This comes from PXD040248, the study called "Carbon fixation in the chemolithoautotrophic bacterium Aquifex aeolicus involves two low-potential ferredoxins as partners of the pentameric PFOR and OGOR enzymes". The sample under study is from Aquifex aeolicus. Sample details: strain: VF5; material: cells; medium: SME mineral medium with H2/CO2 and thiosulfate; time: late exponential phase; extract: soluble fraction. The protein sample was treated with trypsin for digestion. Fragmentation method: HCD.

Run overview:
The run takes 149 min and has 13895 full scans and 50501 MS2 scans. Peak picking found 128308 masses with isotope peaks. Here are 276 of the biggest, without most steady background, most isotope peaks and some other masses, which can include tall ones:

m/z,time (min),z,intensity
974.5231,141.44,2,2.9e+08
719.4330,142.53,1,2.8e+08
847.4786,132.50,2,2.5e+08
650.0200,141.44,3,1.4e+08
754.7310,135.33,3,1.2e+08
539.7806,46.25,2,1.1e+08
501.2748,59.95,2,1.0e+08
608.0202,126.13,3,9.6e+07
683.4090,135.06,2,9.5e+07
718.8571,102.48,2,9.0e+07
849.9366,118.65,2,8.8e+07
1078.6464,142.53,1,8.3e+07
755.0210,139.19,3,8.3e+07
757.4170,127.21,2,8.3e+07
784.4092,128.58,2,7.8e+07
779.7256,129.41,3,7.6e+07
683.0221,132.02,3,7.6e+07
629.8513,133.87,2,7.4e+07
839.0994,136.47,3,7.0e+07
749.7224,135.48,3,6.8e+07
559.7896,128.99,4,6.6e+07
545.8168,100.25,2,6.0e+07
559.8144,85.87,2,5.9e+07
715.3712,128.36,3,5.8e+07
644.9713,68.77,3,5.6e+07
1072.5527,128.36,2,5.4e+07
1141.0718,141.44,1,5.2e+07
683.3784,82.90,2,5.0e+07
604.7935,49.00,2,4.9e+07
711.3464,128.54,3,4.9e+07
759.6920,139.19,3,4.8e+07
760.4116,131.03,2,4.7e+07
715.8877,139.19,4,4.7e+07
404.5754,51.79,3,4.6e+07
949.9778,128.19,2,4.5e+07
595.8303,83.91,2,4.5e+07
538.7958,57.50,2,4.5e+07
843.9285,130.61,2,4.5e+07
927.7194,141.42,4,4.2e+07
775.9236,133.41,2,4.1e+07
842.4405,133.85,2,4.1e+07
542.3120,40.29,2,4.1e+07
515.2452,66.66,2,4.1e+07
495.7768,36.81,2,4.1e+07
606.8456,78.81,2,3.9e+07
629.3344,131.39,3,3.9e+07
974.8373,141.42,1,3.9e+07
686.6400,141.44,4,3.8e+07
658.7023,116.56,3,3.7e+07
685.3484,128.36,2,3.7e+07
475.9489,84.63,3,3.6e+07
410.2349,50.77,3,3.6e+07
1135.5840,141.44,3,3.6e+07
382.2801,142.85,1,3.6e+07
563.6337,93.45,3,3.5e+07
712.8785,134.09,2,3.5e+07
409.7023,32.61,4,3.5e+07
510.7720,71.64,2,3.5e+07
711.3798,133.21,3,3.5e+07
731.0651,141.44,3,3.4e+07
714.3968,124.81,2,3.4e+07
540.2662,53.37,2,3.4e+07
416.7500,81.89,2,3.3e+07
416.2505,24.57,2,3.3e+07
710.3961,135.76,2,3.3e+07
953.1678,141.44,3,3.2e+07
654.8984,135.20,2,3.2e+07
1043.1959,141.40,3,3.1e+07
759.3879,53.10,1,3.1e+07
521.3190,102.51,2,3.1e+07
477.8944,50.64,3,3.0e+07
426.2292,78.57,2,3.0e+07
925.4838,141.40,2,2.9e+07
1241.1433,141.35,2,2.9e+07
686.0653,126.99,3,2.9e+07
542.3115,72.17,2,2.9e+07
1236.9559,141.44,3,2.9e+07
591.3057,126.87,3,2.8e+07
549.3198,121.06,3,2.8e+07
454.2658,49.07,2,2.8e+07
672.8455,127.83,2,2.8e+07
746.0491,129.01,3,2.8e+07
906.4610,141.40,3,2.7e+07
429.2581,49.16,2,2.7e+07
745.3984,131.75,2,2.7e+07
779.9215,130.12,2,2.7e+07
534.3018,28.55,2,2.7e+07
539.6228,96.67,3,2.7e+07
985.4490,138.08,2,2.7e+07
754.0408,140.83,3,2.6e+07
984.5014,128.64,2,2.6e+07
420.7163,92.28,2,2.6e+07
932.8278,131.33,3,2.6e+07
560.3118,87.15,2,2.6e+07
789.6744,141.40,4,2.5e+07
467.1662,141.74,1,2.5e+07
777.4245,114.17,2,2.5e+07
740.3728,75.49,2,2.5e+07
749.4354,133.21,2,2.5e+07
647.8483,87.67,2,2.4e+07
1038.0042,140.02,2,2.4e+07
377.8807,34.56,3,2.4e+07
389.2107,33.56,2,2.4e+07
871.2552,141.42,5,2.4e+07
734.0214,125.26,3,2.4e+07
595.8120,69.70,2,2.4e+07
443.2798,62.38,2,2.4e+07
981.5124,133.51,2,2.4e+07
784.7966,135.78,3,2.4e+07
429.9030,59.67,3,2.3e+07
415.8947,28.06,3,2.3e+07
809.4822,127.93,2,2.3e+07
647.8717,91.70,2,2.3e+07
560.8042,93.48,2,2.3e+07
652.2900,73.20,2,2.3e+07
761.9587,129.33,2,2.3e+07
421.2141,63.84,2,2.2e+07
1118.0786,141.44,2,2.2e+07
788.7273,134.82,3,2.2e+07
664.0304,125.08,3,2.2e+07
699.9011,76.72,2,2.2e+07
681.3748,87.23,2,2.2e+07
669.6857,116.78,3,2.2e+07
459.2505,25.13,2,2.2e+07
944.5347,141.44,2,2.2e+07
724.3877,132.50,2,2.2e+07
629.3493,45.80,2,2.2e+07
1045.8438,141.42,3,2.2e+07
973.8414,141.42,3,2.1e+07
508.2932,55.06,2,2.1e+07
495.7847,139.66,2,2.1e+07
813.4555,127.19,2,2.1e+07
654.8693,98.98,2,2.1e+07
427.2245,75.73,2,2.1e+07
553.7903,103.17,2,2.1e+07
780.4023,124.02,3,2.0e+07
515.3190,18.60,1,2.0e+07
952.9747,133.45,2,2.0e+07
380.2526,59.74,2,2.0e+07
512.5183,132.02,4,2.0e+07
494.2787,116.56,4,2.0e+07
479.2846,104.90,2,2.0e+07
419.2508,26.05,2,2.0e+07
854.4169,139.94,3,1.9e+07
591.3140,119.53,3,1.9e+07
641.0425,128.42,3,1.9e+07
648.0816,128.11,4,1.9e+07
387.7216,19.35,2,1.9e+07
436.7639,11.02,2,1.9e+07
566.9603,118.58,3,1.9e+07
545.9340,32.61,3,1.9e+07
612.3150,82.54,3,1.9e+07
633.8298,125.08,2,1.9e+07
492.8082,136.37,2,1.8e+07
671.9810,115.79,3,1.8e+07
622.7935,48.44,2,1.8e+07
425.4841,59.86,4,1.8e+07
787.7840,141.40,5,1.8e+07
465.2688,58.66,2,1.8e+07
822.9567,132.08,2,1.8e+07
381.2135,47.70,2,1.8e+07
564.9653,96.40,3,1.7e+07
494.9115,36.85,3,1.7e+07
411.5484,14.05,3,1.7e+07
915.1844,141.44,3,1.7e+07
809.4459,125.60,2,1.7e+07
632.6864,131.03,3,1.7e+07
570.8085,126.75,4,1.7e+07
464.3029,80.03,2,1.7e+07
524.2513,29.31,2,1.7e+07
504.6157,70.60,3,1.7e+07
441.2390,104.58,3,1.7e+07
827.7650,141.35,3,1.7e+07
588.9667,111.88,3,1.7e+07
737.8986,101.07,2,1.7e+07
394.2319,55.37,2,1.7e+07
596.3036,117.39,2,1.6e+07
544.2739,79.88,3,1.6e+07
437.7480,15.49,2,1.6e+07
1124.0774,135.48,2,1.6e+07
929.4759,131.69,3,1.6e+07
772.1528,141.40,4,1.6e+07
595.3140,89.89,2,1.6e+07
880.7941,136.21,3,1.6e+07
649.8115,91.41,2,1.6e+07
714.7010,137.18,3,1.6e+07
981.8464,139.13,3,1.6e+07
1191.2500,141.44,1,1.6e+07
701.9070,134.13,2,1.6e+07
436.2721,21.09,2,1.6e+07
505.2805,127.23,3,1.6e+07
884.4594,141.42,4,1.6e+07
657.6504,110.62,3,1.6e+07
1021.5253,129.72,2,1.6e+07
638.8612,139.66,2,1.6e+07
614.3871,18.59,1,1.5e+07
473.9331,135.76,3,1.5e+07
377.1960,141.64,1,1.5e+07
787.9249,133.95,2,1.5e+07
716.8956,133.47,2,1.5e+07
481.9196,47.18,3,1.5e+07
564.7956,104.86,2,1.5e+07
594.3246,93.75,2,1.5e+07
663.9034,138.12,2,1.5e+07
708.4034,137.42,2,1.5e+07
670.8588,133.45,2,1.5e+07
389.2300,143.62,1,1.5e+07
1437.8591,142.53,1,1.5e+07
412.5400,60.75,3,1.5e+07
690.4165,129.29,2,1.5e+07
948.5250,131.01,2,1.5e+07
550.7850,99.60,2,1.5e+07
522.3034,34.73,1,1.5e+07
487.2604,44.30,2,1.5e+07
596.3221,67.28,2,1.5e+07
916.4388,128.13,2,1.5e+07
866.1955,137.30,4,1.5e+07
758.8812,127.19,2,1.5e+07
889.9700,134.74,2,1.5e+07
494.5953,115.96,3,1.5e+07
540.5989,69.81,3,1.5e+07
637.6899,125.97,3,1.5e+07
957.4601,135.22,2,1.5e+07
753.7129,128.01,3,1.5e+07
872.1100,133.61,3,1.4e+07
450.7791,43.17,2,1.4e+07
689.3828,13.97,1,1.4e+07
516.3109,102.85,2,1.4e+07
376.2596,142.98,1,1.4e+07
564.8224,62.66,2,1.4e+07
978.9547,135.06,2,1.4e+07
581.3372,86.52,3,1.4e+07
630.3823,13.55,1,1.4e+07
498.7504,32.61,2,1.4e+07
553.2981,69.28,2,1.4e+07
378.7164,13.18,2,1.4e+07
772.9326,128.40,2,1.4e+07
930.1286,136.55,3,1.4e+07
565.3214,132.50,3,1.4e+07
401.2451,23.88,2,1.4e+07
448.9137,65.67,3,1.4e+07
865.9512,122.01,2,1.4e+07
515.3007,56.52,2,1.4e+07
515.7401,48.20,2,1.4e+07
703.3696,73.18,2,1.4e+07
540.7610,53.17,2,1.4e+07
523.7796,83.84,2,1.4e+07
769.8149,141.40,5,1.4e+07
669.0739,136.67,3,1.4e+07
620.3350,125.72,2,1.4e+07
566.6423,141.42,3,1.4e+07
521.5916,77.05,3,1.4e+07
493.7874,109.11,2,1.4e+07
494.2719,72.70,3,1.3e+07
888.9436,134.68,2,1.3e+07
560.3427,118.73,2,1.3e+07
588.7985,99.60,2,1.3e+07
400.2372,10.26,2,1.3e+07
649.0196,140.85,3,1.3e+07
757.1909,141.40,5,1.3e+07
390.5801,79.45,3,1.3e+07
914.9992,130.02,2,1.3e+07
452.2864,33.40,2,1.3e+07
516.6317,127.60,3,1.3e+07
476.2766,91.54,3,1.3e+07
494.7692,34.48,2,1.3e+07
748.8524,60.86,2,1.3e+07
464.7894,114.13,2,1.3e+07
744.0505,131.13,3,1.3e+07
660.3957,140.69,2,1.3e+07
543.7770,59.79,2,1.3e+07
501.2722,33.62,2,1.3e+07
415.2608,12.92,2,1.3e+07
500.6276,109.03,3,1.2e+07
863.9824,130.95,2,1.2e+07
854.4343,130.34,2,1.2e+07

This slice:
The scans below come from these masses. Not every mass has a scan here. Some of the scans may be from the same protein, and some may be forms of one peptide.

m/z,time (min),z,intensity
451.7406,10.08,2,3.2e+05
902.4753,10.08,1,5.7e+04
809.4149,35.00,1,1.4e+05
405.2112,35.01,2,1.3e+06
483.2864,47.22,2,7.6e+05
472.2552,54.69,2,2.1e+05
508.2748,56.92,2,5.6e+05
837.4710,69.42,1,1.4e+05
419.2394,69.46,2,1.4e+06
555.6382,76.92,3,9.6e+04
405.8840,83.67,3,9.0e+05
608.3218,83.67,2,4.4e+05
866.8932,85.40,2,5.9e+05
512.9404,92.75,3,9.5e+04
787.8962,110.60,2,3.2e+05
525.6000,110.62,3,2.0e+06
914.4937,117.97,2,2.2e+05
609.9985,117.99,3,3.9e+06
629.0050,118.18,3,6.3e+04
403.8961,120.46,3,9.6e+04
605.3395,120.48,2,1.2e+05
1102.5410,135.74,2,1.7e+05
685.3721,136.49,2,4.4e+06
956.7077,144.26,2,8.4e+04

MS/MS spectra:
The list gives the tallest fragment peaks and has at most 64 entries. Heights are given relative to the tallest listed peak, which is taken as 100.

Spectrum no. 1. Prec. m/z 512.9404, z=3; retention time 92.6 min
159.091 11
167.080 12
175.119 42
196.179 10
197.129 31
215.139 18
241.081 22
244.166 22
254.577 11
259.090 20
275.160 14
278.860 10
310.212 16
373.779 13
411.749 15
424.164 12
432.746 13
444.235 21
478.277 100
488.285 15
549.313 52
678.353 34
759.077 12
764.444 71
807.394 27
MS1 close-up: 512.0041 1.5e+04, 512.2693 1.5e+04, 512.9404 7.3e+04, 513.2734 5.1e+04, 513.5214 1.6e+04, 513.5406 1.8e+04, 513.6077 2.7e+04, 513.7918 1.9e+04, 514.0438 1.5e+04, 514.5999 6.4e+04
Possible sequences:
  KYPVLEEEAGFVR | 99%
Source protein: Uncharacterized protein (aq_1333, O67352)
What each peak is:
175.119,y1 +R
478.277,y4 +GFV
549.313,y5 +A
275.160,y5++
678.353,y6 +E
807.394,y7 +E
488.285,b4
197.129,int PV
241.081,int EE-H2O
259.090,int EE
310.212,int PVL

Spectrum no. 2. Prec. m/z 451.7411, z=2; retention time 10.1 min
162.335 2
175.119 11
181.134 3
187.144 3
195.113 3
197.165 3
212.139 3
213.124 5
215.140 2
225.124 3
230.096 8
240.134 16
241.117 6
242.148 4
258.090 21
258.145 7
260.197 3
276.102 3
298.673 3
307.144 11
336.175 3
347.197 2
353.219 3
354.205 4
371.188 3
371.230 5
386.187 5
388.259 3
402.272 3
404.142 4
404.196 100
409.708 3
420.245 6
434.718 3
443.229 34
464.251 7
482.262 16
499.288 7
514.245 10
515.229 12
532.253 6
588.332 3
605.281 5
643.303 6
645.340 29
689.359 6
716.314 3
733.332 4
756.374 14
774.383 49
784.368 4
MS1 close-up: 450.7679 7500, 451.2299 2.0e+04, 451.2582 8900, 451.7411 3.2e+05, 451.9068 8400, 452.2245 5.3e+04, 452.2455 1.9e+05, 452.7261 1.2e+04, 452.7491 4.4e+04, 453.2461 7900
Possible sequences:
  KELQPC[Carbamidomethyl]K | 99%
Source protein: Uncharacterized protein (aq_1333, O67352)
What each peak is:
307.144,y2 +C[Carbamidomethyl]K
404.196,y3 +P
532.253,y4 +Q
645.340,y5 +L
774.383,y6 +E
258.145,b2 +KE
371.230,b3 +L
499.288,b4 +Q
298.673,b5++ +P
756.374,b6 +C[Carbamidomethyl]
386.187,y3-H2O
514.245,y4-H2O
515.229,y4-NH3
240.134,b2-H2O
241.117,b2-NH3
353.219,b3-H2O
354.205,b3-NH3
482.262,b4-NH3
443.229,prec-NH3++
230.096,int PC[Carbamidomethyl]-CO
242.148,int LQ
258.090,int PC[Carbamidomethyl]

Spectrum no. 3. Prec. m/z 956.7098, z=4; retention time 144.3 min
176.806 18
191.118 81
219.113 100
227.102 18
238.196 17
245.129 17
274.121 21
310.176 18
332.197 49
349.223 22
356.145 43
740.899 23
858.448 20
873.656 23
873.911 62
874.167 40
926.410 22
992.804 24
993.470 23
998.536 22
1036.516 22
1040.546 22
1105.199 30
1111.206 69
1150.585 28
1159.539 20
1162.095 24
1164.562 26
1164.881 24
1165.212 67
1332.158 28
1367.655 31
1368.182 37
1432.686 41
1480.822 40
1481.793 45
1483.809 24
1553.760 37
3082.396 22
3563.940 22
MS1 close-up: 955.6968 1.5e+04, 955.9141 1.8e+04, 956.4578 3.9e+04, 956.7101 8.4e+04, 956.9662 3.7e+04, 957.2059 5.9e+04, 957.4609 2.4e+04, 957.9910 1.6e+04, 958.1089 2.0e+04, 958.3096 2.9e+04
Possible sequences: unidentified

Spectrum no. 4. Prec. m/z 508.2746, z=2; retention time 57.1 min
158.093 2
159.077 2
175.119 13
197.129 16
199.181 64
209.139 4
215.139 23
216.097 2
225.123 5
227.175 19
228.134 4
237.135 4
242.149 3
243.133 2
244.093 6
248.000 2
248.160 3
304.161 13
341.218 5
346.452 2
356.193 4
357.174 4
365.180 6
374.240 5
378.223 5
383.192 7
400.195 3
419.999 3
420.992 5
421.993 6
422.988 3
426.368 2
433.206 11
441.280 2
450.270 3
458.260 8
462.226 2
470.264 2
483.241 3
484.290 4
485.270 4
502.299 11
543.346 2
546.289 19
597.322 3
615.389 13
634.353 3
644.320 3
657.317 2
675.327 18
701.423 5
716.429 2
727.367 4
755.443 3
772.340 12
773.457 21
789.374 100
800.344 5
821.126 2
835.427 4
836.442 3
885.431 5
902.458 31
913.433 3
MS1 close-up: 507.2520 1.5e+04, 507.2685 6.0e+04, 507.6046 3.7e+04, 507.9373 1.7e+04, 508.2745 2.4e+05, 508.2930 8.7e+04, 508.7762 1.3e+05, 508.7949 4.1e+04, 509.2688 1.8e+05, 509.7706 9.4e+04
Possible sequences:
  ILNEIEER | 99%
Source protein: Uncharacterized protein (aq_1333, O67352)
What each peak is:
175.119,y1 +R
304.161,y2 +E
433.206,y3 +E
546.289,y4 +I
675.327,y5 +E
789.374,y6 +N
902.458,y7 +L
227.175,b2 +IL
341.218,b3 +N
470.264,b4 +E
158.093,y1-NH3
657.317,y5-H2O
772.340,y6-NH3
885.431,y7-NH3
199.181,a2
215.139,int EI-CO
216.097,int NE-CO
225.123,int EI-H2O
228.134,int LN
243.133,int EI
244.093,int NE
357.174,int LNE

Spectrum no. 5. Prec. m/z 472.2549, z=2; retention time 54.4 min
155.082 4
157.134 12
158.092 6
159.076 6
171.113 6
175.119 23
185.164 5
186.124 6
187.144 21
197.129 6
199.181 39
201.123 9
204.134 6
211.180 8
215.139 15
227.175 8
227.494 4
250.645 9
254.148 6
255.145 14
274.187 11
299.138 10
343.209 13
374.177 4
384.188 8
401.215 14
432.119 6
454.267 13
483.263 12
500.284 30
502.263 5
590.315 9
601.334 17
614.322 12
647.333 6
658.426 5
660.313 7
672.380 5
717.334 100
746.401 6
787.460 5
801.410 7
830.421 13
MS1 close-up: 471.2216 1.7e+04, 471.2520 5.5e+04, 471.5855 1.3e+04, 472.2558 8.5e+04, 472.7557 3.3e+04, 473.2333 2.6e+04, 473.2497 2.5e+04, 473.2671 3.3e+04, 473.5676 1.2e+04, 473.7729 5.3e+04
Possible sequences:
  LLGC[Carbamidomethyl]VPER | 99%
Source protein: Glucose-6-phosphate 1-dehydrogenase (gsdA, G8JZS3)
What each peak is:
175.119,y1 +R
401.215,y3 +PE
500.284,y4 +V
250.645,y4++
660.313,y5 +C[Carbamidomethyl]
717.334,y6 +G
830.421,y7 +L
227.175,b2 +LL
158.092,y1-NH3
384.188,y3-NH3
199.181,a2
171.113,int LG
197.129,int VP

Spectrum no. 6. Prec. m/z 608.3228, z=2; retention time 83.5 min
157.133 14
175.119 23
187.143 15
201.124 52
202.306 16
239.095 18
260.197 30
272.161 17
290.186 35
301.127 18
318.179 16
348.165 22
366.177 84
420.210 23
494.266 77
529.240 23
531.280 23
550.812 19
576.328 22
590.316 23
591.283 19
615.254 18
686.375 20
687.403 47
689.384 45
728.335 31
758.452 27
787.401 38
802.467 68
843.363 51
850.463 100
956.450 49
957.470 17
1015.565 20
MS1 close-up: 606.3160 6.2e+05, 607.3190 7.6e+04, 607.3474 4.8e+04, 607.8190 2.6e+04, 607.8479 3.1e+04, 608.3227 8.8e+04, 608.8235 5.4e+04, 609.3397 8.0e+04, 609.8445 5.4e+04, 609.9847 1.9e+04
Possible sequences:
  DLHYAQDLIK | 99%
Source protein: 3-hydroxyisobutyrate dehydrogenase (hibD, O66454)
What each peak is:
260.197,y2 +IK
687.403,y6
850.463,y7 +Y
494.266,y8++ +H
550.812,y9++ +L
366.177,b3 +DLH
529.240,b4 +Y
728.335,b6 +AQ
843.363,b7 +D
956.450,b8 +L
348.165,b3-H2O
201.124,a2
301.127,int HY

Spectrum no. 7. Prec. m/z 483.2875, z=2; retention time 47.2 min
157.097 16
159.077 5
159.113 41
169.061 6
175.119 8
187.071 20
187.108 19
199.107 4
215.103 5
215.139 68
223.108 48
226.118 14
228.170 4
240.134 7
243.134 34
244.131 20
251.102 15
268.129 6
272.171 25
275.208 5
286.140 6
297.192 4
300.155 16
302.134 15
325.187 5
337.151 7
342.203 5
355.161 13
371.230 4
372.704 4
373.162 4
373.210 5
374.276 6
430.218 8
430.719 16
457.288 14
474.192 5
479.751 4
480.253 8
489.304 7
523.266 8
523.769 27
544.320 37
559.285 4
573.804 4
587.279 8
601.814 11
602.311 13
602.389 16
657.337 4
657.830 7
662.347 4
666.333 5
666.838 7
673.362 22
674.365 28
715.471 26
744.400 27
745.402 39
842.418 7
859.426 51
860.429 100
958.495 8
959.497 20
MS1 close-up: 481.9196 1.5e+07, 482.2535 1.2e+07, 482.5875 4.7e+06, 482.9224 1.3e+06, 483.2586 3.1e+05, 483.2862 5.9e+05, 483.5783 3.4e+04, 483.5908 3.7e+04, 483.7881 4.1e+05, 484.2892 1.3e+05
Possible sequences:
  SYILDVKK | 90%
Source protein: 3-hydroxyisobutyrate dehydrogenase (hibD, O66454)
What each peak is:
275.208,y2 +KK
374.276,y3 +V
489.304,y4 +D
602.389,y5 +L
715.471,y6 +I
251.102,b2 +SY
673.362,b6-H2O
223.108,a2
Another precursor seems to contribute: IEGVSVDAESGKPR [z=3] - y1 175.119, b2 243.134, y2 272.171, b3 300.155, y4 457.288, y5 544.320, y7 744.400, y8 859.426, y9 958.495

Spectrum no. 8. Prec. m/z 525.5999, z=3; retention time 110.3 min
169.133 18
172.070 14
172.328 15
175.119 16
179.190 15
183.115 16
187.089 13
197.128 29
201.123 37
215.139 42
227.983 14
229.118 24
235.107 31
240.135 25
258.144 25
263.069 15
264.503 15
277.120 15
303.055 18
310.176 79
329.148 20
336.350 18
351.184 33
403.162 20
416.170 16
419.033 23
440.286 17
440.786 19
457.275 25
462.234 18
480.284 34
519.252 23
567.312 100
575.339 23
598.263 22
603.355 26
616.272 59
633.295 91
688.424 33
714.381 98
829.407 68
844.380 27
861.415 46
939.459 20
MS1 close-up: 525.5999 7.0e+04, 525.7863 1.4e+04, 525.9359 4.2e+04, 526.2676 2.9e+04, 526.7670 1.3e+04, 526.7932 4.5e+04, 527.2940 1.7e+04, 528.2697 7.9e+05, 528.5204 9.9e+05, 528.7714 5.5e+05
Possible sequences:
  KEGFGNLDFSAVYK | 99%
Source protein: 3-hydroxyisobutyrate dehydrogenase (hibD, O66454)
What each peak is:
310.176,y2 +YK
480.284,y4 +AV
567.312,y5 +S
714.381,y6 +F
829.407,y7 +D
258.144,b2 +KE
462.234,b4 +GF
519.252,b5 +G
633.295,b6 +N
861.415,b8 +LD
240.135,b2-H2O
616.272,b6-NH3
844.380,b8-NH3
172.070,int GN
201.123,int LD-CO
229.118,int LD
235.107,int FS

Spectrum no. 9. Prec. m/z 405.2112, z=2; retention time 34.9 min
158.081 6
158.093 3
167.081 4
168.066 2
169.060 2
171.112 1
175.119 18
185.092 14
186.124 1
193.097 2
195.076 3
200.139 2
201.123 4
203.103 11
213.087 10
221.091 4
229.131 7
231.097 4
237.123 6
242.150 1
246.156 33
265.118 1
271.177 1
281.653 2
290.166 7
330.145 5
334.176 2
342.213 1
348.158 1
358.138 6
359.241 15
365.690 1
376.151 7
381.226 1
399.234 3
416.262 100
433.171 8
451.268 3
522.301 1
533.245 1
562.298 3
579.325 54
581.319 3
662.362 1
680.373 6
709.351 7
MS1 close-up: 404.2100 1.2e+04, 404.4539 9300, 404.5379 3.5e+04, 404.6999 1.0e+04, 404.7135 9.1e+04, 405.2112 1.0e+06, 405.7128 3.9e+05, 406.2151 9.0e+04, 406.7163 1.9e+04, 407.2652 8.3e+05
Possible sequences:
  ETYGLAR | 99%
Source protein: 3-hydroxyisobutyrate dehydrogenase (hibD, O66454)
What each peak is:
175.119,y1 +R
246.156,y2 +A
359.241,y3 +L
416.262,y4 +G
579.325,y5 +Y
290.166,y5++
680.373,y6 +T
231.097,b2 +ET
158.093,y1-NH3
229.131,y2-NH3
342.213,y3-NH3
399.234,y4-NH3
562.298,y5-NH3
281.653,y5-NH3++
662.362,y6-H2O
213.087,b2-H2O
376.151,b3-H2O
433.171,b4-H2O
203.103,a2
171.112,int GL
193.097,int YG-CO
221.091,int YG
237.123,int TY-CO
242.150,int GLA
265.118,int TY
334.176,int YGL

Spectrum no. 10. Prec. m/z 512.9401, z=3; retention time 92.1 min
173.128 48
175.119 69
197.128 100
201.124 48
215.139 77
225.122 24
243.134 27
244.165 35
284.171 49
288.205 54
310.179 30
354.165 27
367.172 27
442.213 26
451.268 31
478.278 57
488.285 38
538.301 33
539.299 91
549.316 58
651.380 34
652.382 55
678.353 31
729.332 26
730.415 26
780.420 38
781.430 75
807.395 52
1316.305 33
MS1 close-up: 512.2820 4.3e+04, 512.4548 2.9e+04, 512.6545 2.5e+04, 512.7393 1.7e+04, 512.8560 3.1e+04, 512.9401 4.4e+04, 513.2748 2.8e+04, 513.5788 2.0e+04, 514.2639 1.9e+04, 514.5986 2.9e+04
Same precursor as scan 1. Shared peaks include scan 1's b4, y1, y4, y5, y6 and y7.
Possible sequences:
  KYPVLEEEAGFVR | 99%
Source protein: Uncharacterized protein (aq_1333, O67352)
What each peak is:
175.119,y1 +R
478.278,y4 +GFV
549.316,y5 +A
678.353,y6 +E
807.395,y7 +E
488.285,b4
730.415,b6 +LE

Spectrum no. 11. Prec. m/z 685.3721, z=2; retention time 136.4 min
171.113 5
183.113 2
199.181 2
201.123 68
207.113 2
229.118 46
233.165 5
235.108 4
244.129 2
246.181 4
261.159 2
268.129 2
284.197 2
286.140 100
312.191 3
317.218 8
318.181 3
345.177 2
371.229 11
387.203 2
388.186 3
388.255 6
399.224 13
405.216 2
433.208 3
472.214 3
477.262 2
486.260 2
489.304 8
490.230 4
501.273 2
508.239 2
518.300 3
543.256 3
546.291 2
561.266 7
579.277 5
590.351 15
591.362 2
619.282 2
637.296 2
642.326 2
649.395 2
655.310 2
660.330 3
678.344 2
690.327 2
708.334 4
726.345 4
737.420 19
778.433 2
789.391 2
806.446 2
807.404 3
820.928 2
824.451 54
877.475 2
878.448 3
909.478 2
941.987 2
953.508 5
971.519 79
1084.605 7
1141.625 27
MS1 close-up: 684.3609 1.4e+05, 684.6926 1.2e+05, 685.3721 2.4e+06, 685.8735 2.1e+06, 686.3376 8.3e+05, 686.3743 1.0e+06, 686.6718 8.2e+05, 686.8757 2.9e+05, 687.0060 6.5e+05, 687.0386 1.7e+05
Possible sequences:
  DLGLFSFTTAAVK | 99%
Source protein: 3-hydroxyisobutyrate dehydrogenase (hibD, O66454)
What each peak is:
246.181,y2 +VK
317.218,y3 +A
388.255,y4 +A
489.304,y5 +T
590.351,y6 +T
737.420,y7 +F
824.451,y8 +S
971.519,y9 +F
486.260,y9++
1084.605,y10 +L
1141.625,y11 +G
229.118,b2 +DL
286.140,b3 +G
399.224,b4 +L
546.291,b5 +F
371.229,y4-NH3
806.446,y8-H2O
953.508,y9-H2O
477.262,y9-H2O++
268.129,b3-H2O
201.123,a2
518.300,a5
171.113,int LG
207.113,int FS-CO
233.165,int LF-CO
235.108,int FS
244.129,int TAA
261.159,int LF
284.197,int LGL
318.181,int GLF
345.177,int TTAA
405.216,int GLFS

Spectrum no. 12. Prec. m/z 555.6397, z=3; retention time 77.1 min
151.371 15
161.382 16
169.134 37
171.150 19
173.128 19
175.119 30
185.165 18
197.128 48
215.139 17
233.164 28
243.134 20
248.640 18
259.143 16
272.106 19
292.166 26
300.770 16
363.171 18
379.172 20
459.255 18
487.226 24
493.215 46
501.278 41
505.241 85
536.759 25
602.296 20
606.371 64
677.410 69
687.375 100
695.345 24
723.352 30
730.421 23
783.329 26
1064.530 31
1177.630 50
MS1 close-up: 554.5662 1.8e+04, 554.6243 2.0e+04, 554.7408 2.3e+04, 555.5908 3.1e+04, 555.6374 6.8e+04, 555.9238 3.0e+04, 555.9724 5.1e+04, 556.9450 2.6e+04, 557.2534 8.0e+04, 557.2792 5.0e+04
Against scan 10, the neutral mass is about 128.10 Da heavier. Shared peaks include that scan's b6. Shifted by that mass: scan 10's y4 to 606.371 (y5 here), y5 to 677.410 (y6 here).
Possible sequences:
  KYPVLEEEAGFVRK | 90%
Source protein: Uncharacterized protein (aq_1333, O67352)
What each peak is:
606.371,y5
677.410,y6 +A
1064.530,y9 +EEE
1177.630,y10 +L
687.375,y12++ +PV
292.166,b2 +KY
730.421,b6

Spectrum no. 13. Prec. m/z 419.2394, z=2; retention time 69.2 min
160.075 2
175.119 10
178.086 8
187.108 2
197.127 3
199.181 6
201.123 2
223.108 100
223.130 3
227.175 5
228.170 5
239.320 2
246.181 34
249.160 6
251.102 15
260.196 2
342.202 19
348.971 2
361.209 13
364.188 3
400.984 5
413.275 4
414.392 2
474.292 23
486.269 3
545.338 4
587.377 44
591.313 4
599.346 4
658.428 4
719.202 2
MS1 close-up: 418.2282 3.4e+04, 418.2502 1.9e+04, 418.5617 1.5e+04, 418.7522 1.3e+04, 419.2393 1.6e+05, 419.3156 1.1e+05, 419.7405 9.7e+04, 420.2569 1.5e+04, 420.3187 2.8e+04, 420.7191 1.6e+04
Compared with scan 7, the neutral mass is about 128.10 Da lighter. The peaks in common include that scan's b2. Moved by the same mass: scan 7's y3 to 246.181 (y2 here), y4 to 361.209 (y3 here), y5 to 474.292 (y4 here), y6 to 587.377 (y5 here).
Possible sequences:
  SYILDVK | 98%
Source protein: 3-hydroxyisobutyrate dehydrogenase (hibD, O66454)
What each peak is:
246.181,y2 +VK
361.209,y3 +D
474.292,y4 +L
587.377,y5 +I
251.102,b2 +SY
364.188,b3 +I
228.170,y2-H2O
223.108,a2
199.181,int IL-CO
227.175,int IL
342.202,int ILD

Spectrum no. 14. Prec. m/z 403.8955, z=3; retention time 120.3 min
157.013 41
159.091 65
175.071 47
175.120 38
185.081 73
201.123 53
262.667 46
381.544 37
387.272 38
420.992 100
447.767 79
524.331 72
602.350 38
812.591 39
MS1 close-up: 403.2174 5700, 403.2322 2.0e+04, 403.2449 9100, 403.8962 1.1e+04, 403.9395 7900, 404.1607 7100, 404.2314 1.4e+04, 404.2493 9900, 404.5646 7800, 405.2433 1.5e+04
Possible sequences:
  DSLALWHVLR | 90%
Source protein: Uncharacterized protein (aq_1333, O67352)
What each peak is:
175.120,y1 +R
387.272,y3 +VL
524.331,y4 +H
262.667,y4++
447.767,y7++ +ALW
175.071,a2
201.123,int SL
159.091,Imm-W

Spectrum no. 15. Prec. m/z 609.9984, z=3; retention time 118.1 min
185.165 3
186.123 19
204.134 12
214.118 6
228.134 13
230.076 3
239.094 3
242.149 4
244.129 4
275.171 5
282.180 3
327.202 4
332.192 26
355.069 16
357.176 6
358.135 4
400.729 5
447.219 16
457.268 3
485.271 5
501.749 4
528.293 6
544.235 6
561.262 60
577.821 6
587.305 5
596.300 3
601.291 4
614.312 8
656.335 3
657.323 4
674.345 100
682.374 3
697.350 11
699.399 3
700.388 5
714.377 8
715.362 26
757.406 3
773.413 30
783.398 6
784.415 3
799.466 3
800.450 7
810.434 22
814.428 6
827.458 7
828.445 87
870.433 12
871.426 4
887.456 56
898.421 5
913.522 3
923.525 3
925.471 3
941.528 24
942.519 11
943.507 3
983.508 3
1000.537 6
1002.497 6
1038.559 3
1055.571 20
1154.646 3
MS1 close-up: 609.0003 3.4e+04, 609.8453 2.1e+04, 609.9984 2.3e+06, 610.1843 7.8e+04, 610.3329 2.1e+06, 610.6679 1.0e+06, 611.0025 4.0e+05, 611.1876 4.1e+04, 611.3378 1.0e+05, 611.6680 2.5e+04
Possible sequences:
  AGIDKETLINVLNDGAGK | 99%
Source protein: 3-hydroxyisobutyrate dehydrogenase (hibD, O66454)
What each peak is:
204.134,y2 +GK
275.171,y3 +A
332.192,y4 +G
447.219,y5 +D
561.262,y6 +N
674.345,y7 +L
773.413,y8 +V
887.456,y9 +N
1000.537,y10 +I
242.149,b3 +AGI
357.176,b4 +D
485.271,b5 +K
614.312,b6 +E
715.362,b7 +T
828.445,b8 +L
941.528,b9 +I
1055.571,b10 +N
528.293,b10++
1154.646,b11 +V
577.821,b11++
186.123,y2-H2O
544.235,y6-NH3
656.335,y7-H2O
657.323,y7-NH3
870.433,y9-NH3
983.508,y10-NH3
596.300,b6-H2O
697.350,b7-H2O
810.434,b8-H2O
923.525,b9-H2O
800.450,a8
214.118,int NV
228.134,int IN
230.076,int ND
244.129,int DK
327.202,int INV
358.135,int NDGA
457.268,int ETLI

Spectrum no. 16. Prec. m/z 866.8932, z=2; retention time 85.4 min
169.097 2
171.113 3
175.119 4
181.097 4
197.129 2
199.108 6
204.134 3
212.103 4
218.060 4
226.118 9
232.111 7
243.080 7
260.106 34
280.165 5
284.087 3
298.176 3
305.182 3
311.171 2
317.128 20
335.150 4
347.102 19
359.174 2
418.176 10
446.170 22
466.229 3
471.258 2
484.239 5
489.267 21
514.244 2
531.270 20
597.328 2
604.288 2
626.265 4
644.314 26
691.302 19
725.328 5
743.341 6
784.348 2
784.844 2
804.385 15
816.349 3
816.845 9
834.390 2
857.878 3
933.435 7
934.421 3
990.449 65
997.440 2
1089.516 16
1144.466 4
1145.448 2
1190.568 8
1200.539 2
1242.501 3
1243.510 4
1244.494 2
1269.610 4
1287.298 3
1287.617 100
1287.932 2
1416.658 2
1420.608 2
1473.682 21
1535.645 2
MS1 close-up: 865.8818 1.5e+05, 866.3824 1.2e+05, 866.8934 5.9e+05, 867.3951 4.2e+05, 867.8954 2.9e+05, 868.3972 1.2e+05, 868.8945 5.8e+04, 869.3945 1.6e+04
Possible sequences:
  VC[Carbamidomethyl]GEPTVGEIC[Carbamidomethyl]PVC[Carbamidomethyl]R | 99%
Source protein: Uncharacterized protein (aq_1333, O67352)
What each peak is:
175.119,y1 +R
335.150,y2 +C[Carbamidomethyl]
531.270,y4 +PV
691.302,y5 +C[Carbamidomethyl]
804.385,y6 +I
933.435,y7 +E
990.449,y8 +G
1089.516,y9 +V
1190.568,y10 +T
1287.617,y11 +P
644.314,y11++
1416.658,y12 +E
1473.682,y13 +G
260.106,b2 +VC[Carbamidomethyl]
317.128,b3 +G
446.170,b4 +E
743.341,b7 +PTV
514.244,y4-NH3
1269.610,y11-H2O
626.265,b6-H2O
725.328,b7-H2O
232.111,a2
418.176,a4
171.113,int PT-CO
181.097,int PT-H2O
199.108,int PT
218.060,int C[Carbamidomethyl]G
280.165,int PTV-H2O
298.176,int PTV
347.102,int C[Carbamidomethyl]GE
484.239,int PTVGE
597.328,int PTVGEI
Another precursor seems to contribute: VPNFEM[Oxidation]ETYDPSTGK [z=2] - b2 197.129, y2 204.134, y3 305.182, b3 311.171, y5 489.267, y9 997.440, b10 1242.501

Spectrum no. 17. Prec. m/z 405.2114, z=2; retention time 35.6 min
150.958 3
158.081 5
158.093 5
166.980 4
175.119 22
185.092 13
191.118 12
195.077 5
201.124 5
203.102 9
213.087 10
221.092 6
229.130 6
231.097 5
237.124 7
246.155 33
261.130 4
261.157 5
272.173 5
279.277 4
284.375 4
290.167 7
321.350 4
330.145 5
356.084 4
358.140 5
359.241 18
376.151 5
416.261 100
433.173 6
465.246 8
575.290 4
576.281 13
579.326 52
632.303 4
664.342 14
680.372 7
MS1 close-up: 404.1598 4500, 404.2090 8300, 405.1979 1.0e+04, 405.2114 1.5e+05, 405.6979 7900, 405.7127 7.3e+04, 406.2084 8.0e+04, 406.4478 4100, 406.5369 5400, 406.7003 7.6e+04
Same precursor as scan 9. Recurring here: scan 9's b2, y1, y2, y3, y4, y5, y5++ and y6.
Possible sequences:
  ETYGLAR | 99%
Source protein: 3-hydroxyisobutyrate dehydrogenase (hibD, O66454)
What each peak is:
175.119,y1 +R
246.155,y2 +A
359.241,y3 +L
416.261,y4 +G
579.326,y5 +Y
290.167,y5++
680.372,y6 +T
231.097,b2 +ET
158.093,y1-NH3
229.130,y2-NH3
213.087,b2-H2O
376.151,b3-H2O
433.173,b4-H2O
203.102,a2
221.092,int YG

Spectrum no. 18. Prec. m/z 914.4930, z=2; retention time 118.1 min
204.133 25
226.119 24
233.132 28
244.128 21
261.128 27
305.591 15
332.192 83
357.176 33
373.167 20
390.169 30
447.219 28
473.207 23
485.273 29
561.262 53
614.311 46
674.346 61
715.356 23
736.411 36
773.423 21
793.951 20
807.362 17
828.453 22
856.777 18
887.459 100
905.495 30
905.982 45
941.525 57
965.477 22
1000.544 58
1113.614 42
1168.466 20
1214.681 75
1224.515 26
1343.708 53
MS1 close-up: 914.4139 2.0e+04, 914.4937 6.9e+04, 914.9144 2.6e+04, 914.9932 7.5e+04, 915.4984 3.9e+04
Same neutral mass as scan 15, in a different charge state and at about the same time. Shared peaks include that scan's y2, y4, y5, y6, y7, y8, y9 and y10.
Possible sequences:
  AGIDKETLINVLNDGAGK | 99%
Source protein: 3-hydroxyisobutyrate dehydrogenase (hibD, O66454)
What each peak is:
204.133,y2 +GK
332.192,y4 +GA
447.219,y5 +D
561.262,y6 +N
674.346,y7 +L
773.423,y8 +V
887.459,y9 +N
1000.544,y10 +I
1113.614,y11 +L
1214.681,y12 +T
1343.708,y13 +E
736.411,y14++ +K
357.176,b4
485.273,b5 +K
614.311,b6 +E
715.356,b7 +T
828.453,b8 +L
941.525,b9 +I
905.495,prec-H2O++
905.982,prec-NH3++
244.128,int DK

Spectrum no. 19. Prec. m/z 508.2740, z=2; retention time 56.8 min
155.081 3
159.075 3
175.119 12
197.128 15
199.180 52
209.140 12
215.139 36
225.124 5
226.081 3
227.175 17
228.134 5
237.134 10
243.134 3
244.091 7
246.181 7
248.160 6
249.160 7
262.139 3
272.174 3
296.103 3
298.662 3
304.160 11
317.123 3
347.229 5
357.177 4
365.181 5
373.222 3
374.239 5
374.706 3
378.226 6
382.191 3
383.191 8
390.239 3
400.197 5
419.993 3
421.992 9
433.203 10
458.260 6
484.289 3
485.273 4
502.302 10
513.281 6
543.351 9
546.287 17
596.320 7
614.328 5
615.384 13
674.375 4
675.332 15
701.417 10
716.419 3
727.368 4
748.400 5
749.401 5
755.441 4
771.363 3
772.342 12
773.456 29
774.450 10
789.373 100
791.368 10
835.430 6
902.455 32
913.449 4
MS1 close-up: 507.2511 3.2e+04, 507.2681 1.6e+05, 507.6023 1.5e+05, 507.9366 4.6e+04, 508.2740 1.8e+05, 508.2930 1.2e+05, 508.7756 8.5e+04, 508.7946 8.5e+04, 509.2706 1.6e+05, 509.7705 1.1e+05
Same precursor as scan 4 and at about the same time. Shared peaks include scan 4's b2, y1, y2, y3, y4, y5, y6 and y7.
Possible sequences:
  ILNEIEER | 99%
Source protein: Uncharacterized protein (aq_1333, O67352)
What each peak is:
175.119,y1 +R
304.160,y2 +E
433.203,y3 +E
546.287,y4 +I
675.332,y5 +E
789.373,y6 +N
902.455,y7 +L
227.175,b2 +IL
771.363,y6-H2O
772.342,y6-NH3
199.180,a2
215.139,int EI-CO
225.124,int EI-H2O
226.081,int NE-H2O
228.134,int LN
243.134,int EI
244.091,int NE
357.177,int LNE

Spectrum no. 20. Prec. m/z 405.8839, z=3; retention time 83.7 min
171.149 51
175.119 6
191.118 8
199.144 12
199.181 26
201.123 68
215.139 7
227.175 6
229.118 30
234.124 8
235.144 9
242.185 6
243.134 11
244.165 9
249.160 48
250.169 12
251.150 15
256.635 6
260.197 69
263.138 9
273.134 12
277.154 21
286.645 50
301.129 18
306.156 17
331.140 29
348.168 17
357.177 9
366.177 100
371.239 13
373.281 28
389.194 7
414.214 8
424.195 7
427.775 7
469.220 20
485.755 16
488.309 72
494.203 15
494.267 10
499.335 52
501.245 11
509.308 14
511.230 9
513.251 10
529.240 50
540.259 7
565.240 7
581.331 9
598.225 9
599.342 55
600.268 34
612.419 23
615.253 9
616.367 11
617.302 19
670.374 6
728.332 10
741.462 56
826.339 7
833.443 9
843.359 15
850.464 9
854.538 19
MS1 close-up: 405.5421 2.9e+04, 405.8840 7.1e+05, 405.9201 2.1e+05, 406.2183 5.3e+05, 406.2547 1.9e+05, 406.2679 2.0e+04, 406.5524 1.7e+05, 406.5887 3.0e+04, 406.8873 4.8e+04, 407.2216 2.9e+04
Same neutral mass as scan 6, at another charge and at about the same time. The peaks in common include scan 6's b3, b4, b6, b7, y2, y7 and y8++.
Possible sequences:
  DLHYAQDLIK | 99%
Source protein: 3-hydroxyisobutyrate dehydrogenase (hibD, O66454)
What each peak is:
260.197,y2 +IK
373.281,y3 +L
488.309,y4 +D
616.367,y5 +Q
850.464,y7 +YA
494.267,y8++ +H
229.118,b2 +DL
366.177,b3 +H
529.240,b4 +Y
600.268,b5 +A
728.332,b6 +Q
843.359,b7 +D
242.185,y2-H2O
599.342,y5-NH3
670.374,y6-NH3
833.443,y7-NH3
485.755,y8-NH3++
348.168,b3-H2O
511.230,b4-H2O
826.339,b7-NH3
201.123,a2
501.245,a4
199.181,int LI-CO
227.175,int LI
251.150,int LH
273.134,int HY-CO
301.129,int HY
357.177,int QDL
414.214,int LHY

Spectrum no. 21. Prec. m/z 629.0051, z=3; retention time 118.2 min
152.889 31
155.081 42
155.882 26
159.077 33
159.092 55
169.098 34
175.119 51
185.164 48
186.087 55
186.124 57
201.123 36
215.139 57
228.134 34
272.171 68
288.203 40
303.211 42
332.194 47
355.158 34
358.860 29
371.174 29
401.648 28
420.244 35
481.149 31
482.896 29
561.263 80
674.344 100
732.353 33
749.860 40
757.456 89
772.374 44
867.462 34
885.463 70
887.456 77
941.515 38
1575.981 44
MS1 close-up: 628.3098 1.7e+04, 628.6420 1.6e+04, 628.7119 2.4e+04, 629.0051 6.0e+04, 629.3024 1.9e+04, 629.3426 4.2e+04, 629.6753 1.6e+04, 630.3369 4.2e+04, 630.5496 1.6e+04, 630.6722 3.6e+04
Possible sequences:
  [Carbamidomethyl]-AGIDKETLINVLNDGAGK | 35%
Source protein: 3-hydroxyisobutyrate dehydrogenase (hibD, O66454), if the peptide is right
What each peak is:
332.194,y4
561.263,y6 +ND
674.344,y7 +L
887.456,y9 +NV
186.087,b2 +[Carbamidomethyl]-AG
772.374,b7
885.463,b8 +L
186.124,y2-H2O
867.462,b8-H2O

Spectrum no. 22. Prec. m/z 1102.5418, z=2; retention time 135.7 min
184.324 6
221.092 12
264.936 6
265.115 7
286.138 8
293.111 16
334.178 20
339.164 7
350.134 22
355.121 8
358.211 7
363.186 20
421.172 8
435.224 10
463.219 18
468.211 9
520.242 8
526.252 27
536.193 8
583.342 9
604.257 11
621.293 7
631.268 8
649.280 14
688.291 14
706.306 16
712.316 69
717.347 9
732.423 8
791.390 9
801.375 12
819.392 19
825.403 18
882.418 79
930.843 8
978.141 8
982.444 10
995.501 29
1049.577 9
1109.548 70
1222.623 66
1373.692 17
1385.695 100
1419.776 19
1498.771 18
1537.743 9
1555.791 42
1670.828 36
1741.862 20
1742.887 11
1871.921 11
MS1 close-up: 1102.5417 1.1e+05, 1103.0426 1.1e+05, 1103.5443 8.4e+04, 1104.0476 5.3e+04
Possible sequences:
  LGYEADGLYINLGIGEYSEK | 99%
Source protein: Uncharacterized protein (aq_1333, O67352)
What each peak is:
363.186,y3 +SEK
526.252,y4 +Y
712.316,y6 +GE
825.403,y7 +I
882.418,y8 +G
995.501,y9 +L
1109.548,y10 +N
1222.623,y11 +I
1385.695,y12 +Y
1498.771,y13 +L
1555.791,y14 +G
1670.828,y15 +D
1741.862,y16 +A
334.178,b3 +LGY
463.219,b4 +E
649.280,b6 +AD
706.306,b7 +G
819.392,b8 +L
982.444,b9 +Y
631.268,b6-H2O
688.291,b7-H2O
801.375,b8-H2O
435.224,a4
791.390,a8
221.092,int GY
286.138,int DGL
293.111,int YE
350.134,int GYE
421.172,int GYEA

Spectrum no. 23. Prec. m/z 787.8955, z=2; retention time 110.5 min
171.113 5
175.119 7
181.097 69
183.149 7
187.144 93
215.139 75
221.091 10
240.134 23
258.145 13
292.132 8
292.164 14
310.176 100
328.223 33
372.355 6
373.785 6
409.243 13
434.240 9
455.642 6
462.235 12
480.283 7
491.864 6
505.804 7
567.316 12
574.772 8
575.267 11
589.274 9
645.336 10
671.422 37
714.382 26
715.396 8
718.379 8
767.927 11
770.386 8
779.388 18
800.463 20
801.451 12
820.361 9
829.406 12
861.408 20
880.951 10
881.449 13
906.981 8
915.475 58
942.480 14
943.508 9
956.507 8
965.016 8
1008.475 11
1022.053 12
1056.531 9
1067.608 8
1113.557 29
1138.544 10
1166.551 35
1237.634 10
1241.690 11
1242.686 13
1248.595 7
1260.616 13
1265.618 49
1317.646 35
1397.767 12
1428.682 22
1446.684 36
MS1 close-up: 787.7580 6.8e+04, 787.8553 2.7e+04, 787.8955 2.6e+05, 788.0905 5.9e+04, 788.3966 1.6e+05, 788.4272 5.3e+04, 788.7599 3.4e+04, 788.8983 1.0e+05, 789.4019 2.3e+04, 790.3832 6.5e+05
The same neutral mass as scan 8, in a different charge state and at about the same time. Recurring here: that scan's b2, b4, b8, y2, y4, y5, y6 and y7.
Possible sequences:
  KEGFGNLDFSAVYK | 99%
Source protein: 3-hydroxyisobutyrate dehydrogenase (hibD, O66454)
What each peak is:
310.176,y2 +YK
409.243,y3 +V
480.283,y4 +A
567.316,y5 +S
714.382,y6 +F
829.406,y7 +D
942.480,y8 +L
1056.531,y9 +N
1113.557,y10 +G
1260.616,y11 +F
1317.646,y12 +G
1446.684,y13 +E
258.145,b2 +KE
462.235,b4 +GF
861.408,b8
1008.475,b9 +F
1166.551,b11 +SA
1265.618,b12 +V
1428.682,b13 +Y
292.164,y2-H2O
240.134,b2-H2O
574.772,b11-H2O++
575.267,b11-NH3++
1248.595,b12-NH3
434.240,a4
779.388,prec-NH3++
171.113,int AV

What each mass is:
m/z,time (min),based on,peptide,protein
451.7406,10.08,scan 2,KELQPC[Carbamidomethyl]K,Uncharacterized protein (O67352)
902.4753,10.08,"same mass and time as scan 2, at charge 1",KELQPC[Carbamidomethyl]K,Uncharacterized protein (O67352)
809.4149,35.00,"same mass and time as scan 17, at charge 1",ETYGLAR,hibD
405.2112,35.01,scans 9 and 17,ETYGLAR,hibD
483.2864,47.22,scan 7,SYILDVKK,hibD
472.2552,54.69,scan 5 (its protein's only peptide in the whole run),LLGC[Carbamidomethyl]VPER,gsdA (rests on one peptide)
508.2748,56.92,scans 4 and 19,ILNEIEER,Uncharacterized protein (O67352)
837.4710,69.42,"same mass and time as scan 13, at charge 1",SYILDVK,hibD
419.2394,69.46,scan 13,SYILDVK,hibD
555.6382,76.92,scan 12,KYPVLEEEAGFVRK,Uncharacterized protein (O67352)
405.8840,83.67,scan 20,DLHYAQDLIK,hibD
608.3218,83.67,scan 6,DLHYAQDLIK,hibD
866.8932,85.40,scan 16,VC[Carbamidomethyl]GEPTVGEIC[Carbamidomethyl]PVC[Carbamidomethyl]R,Uncharacterized protein (O67352)
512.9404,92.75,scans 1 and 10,KYPVLEEEAGFVR,Uncharacterized protein (O67352)
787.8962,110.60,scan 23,KEGFGNLDFSAVYK,hibD
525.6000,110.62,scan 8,KEGFGNLDFSAVYK,hibD
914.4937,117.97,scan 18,AGIDKETLINVLNDGAGK,hibD
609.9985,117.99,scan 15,AGIDKETLINVLNDGAGK,hibD
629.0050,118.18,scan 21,[Carbamidomethyl]-AGIDKETLINVLNDGAGK (only a guess),"hibD, if the peptide is right"
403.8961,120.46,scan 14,DSLALWHVLR,Uncharacterized protein (O67352)
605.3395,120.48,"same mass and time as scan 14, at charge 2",DSLALWHVLR,Uncharacterized protein (O67352)
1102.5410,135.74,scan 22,LGYEADGLYINLGIGEYSEK,Uncharacterized protein (O67352)
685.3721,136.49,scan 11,DLGLFSFTTAAVK,hibD
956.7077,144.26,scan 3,no label,-

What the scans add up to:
- Scans 1, 2, 4, 10, 12, 14, 16, 19 and 22: 7 peptides of Uncharacterized protein (aq_1333, O67352). These scans cover residues 60-69, 71-90, 181-194, 236-243 and 270-291 of its 301 residues.
- Scans 6, 7, 8, 9, 11, 13, 15, 17, 18, 20 and 23: 7 peptides of 3-hydroxyisobutyrate dehydrogenase (hibD, O66454). These scans cover residues 195-220 and 240-283 of its 288 residues. Scan 21 may belong here too.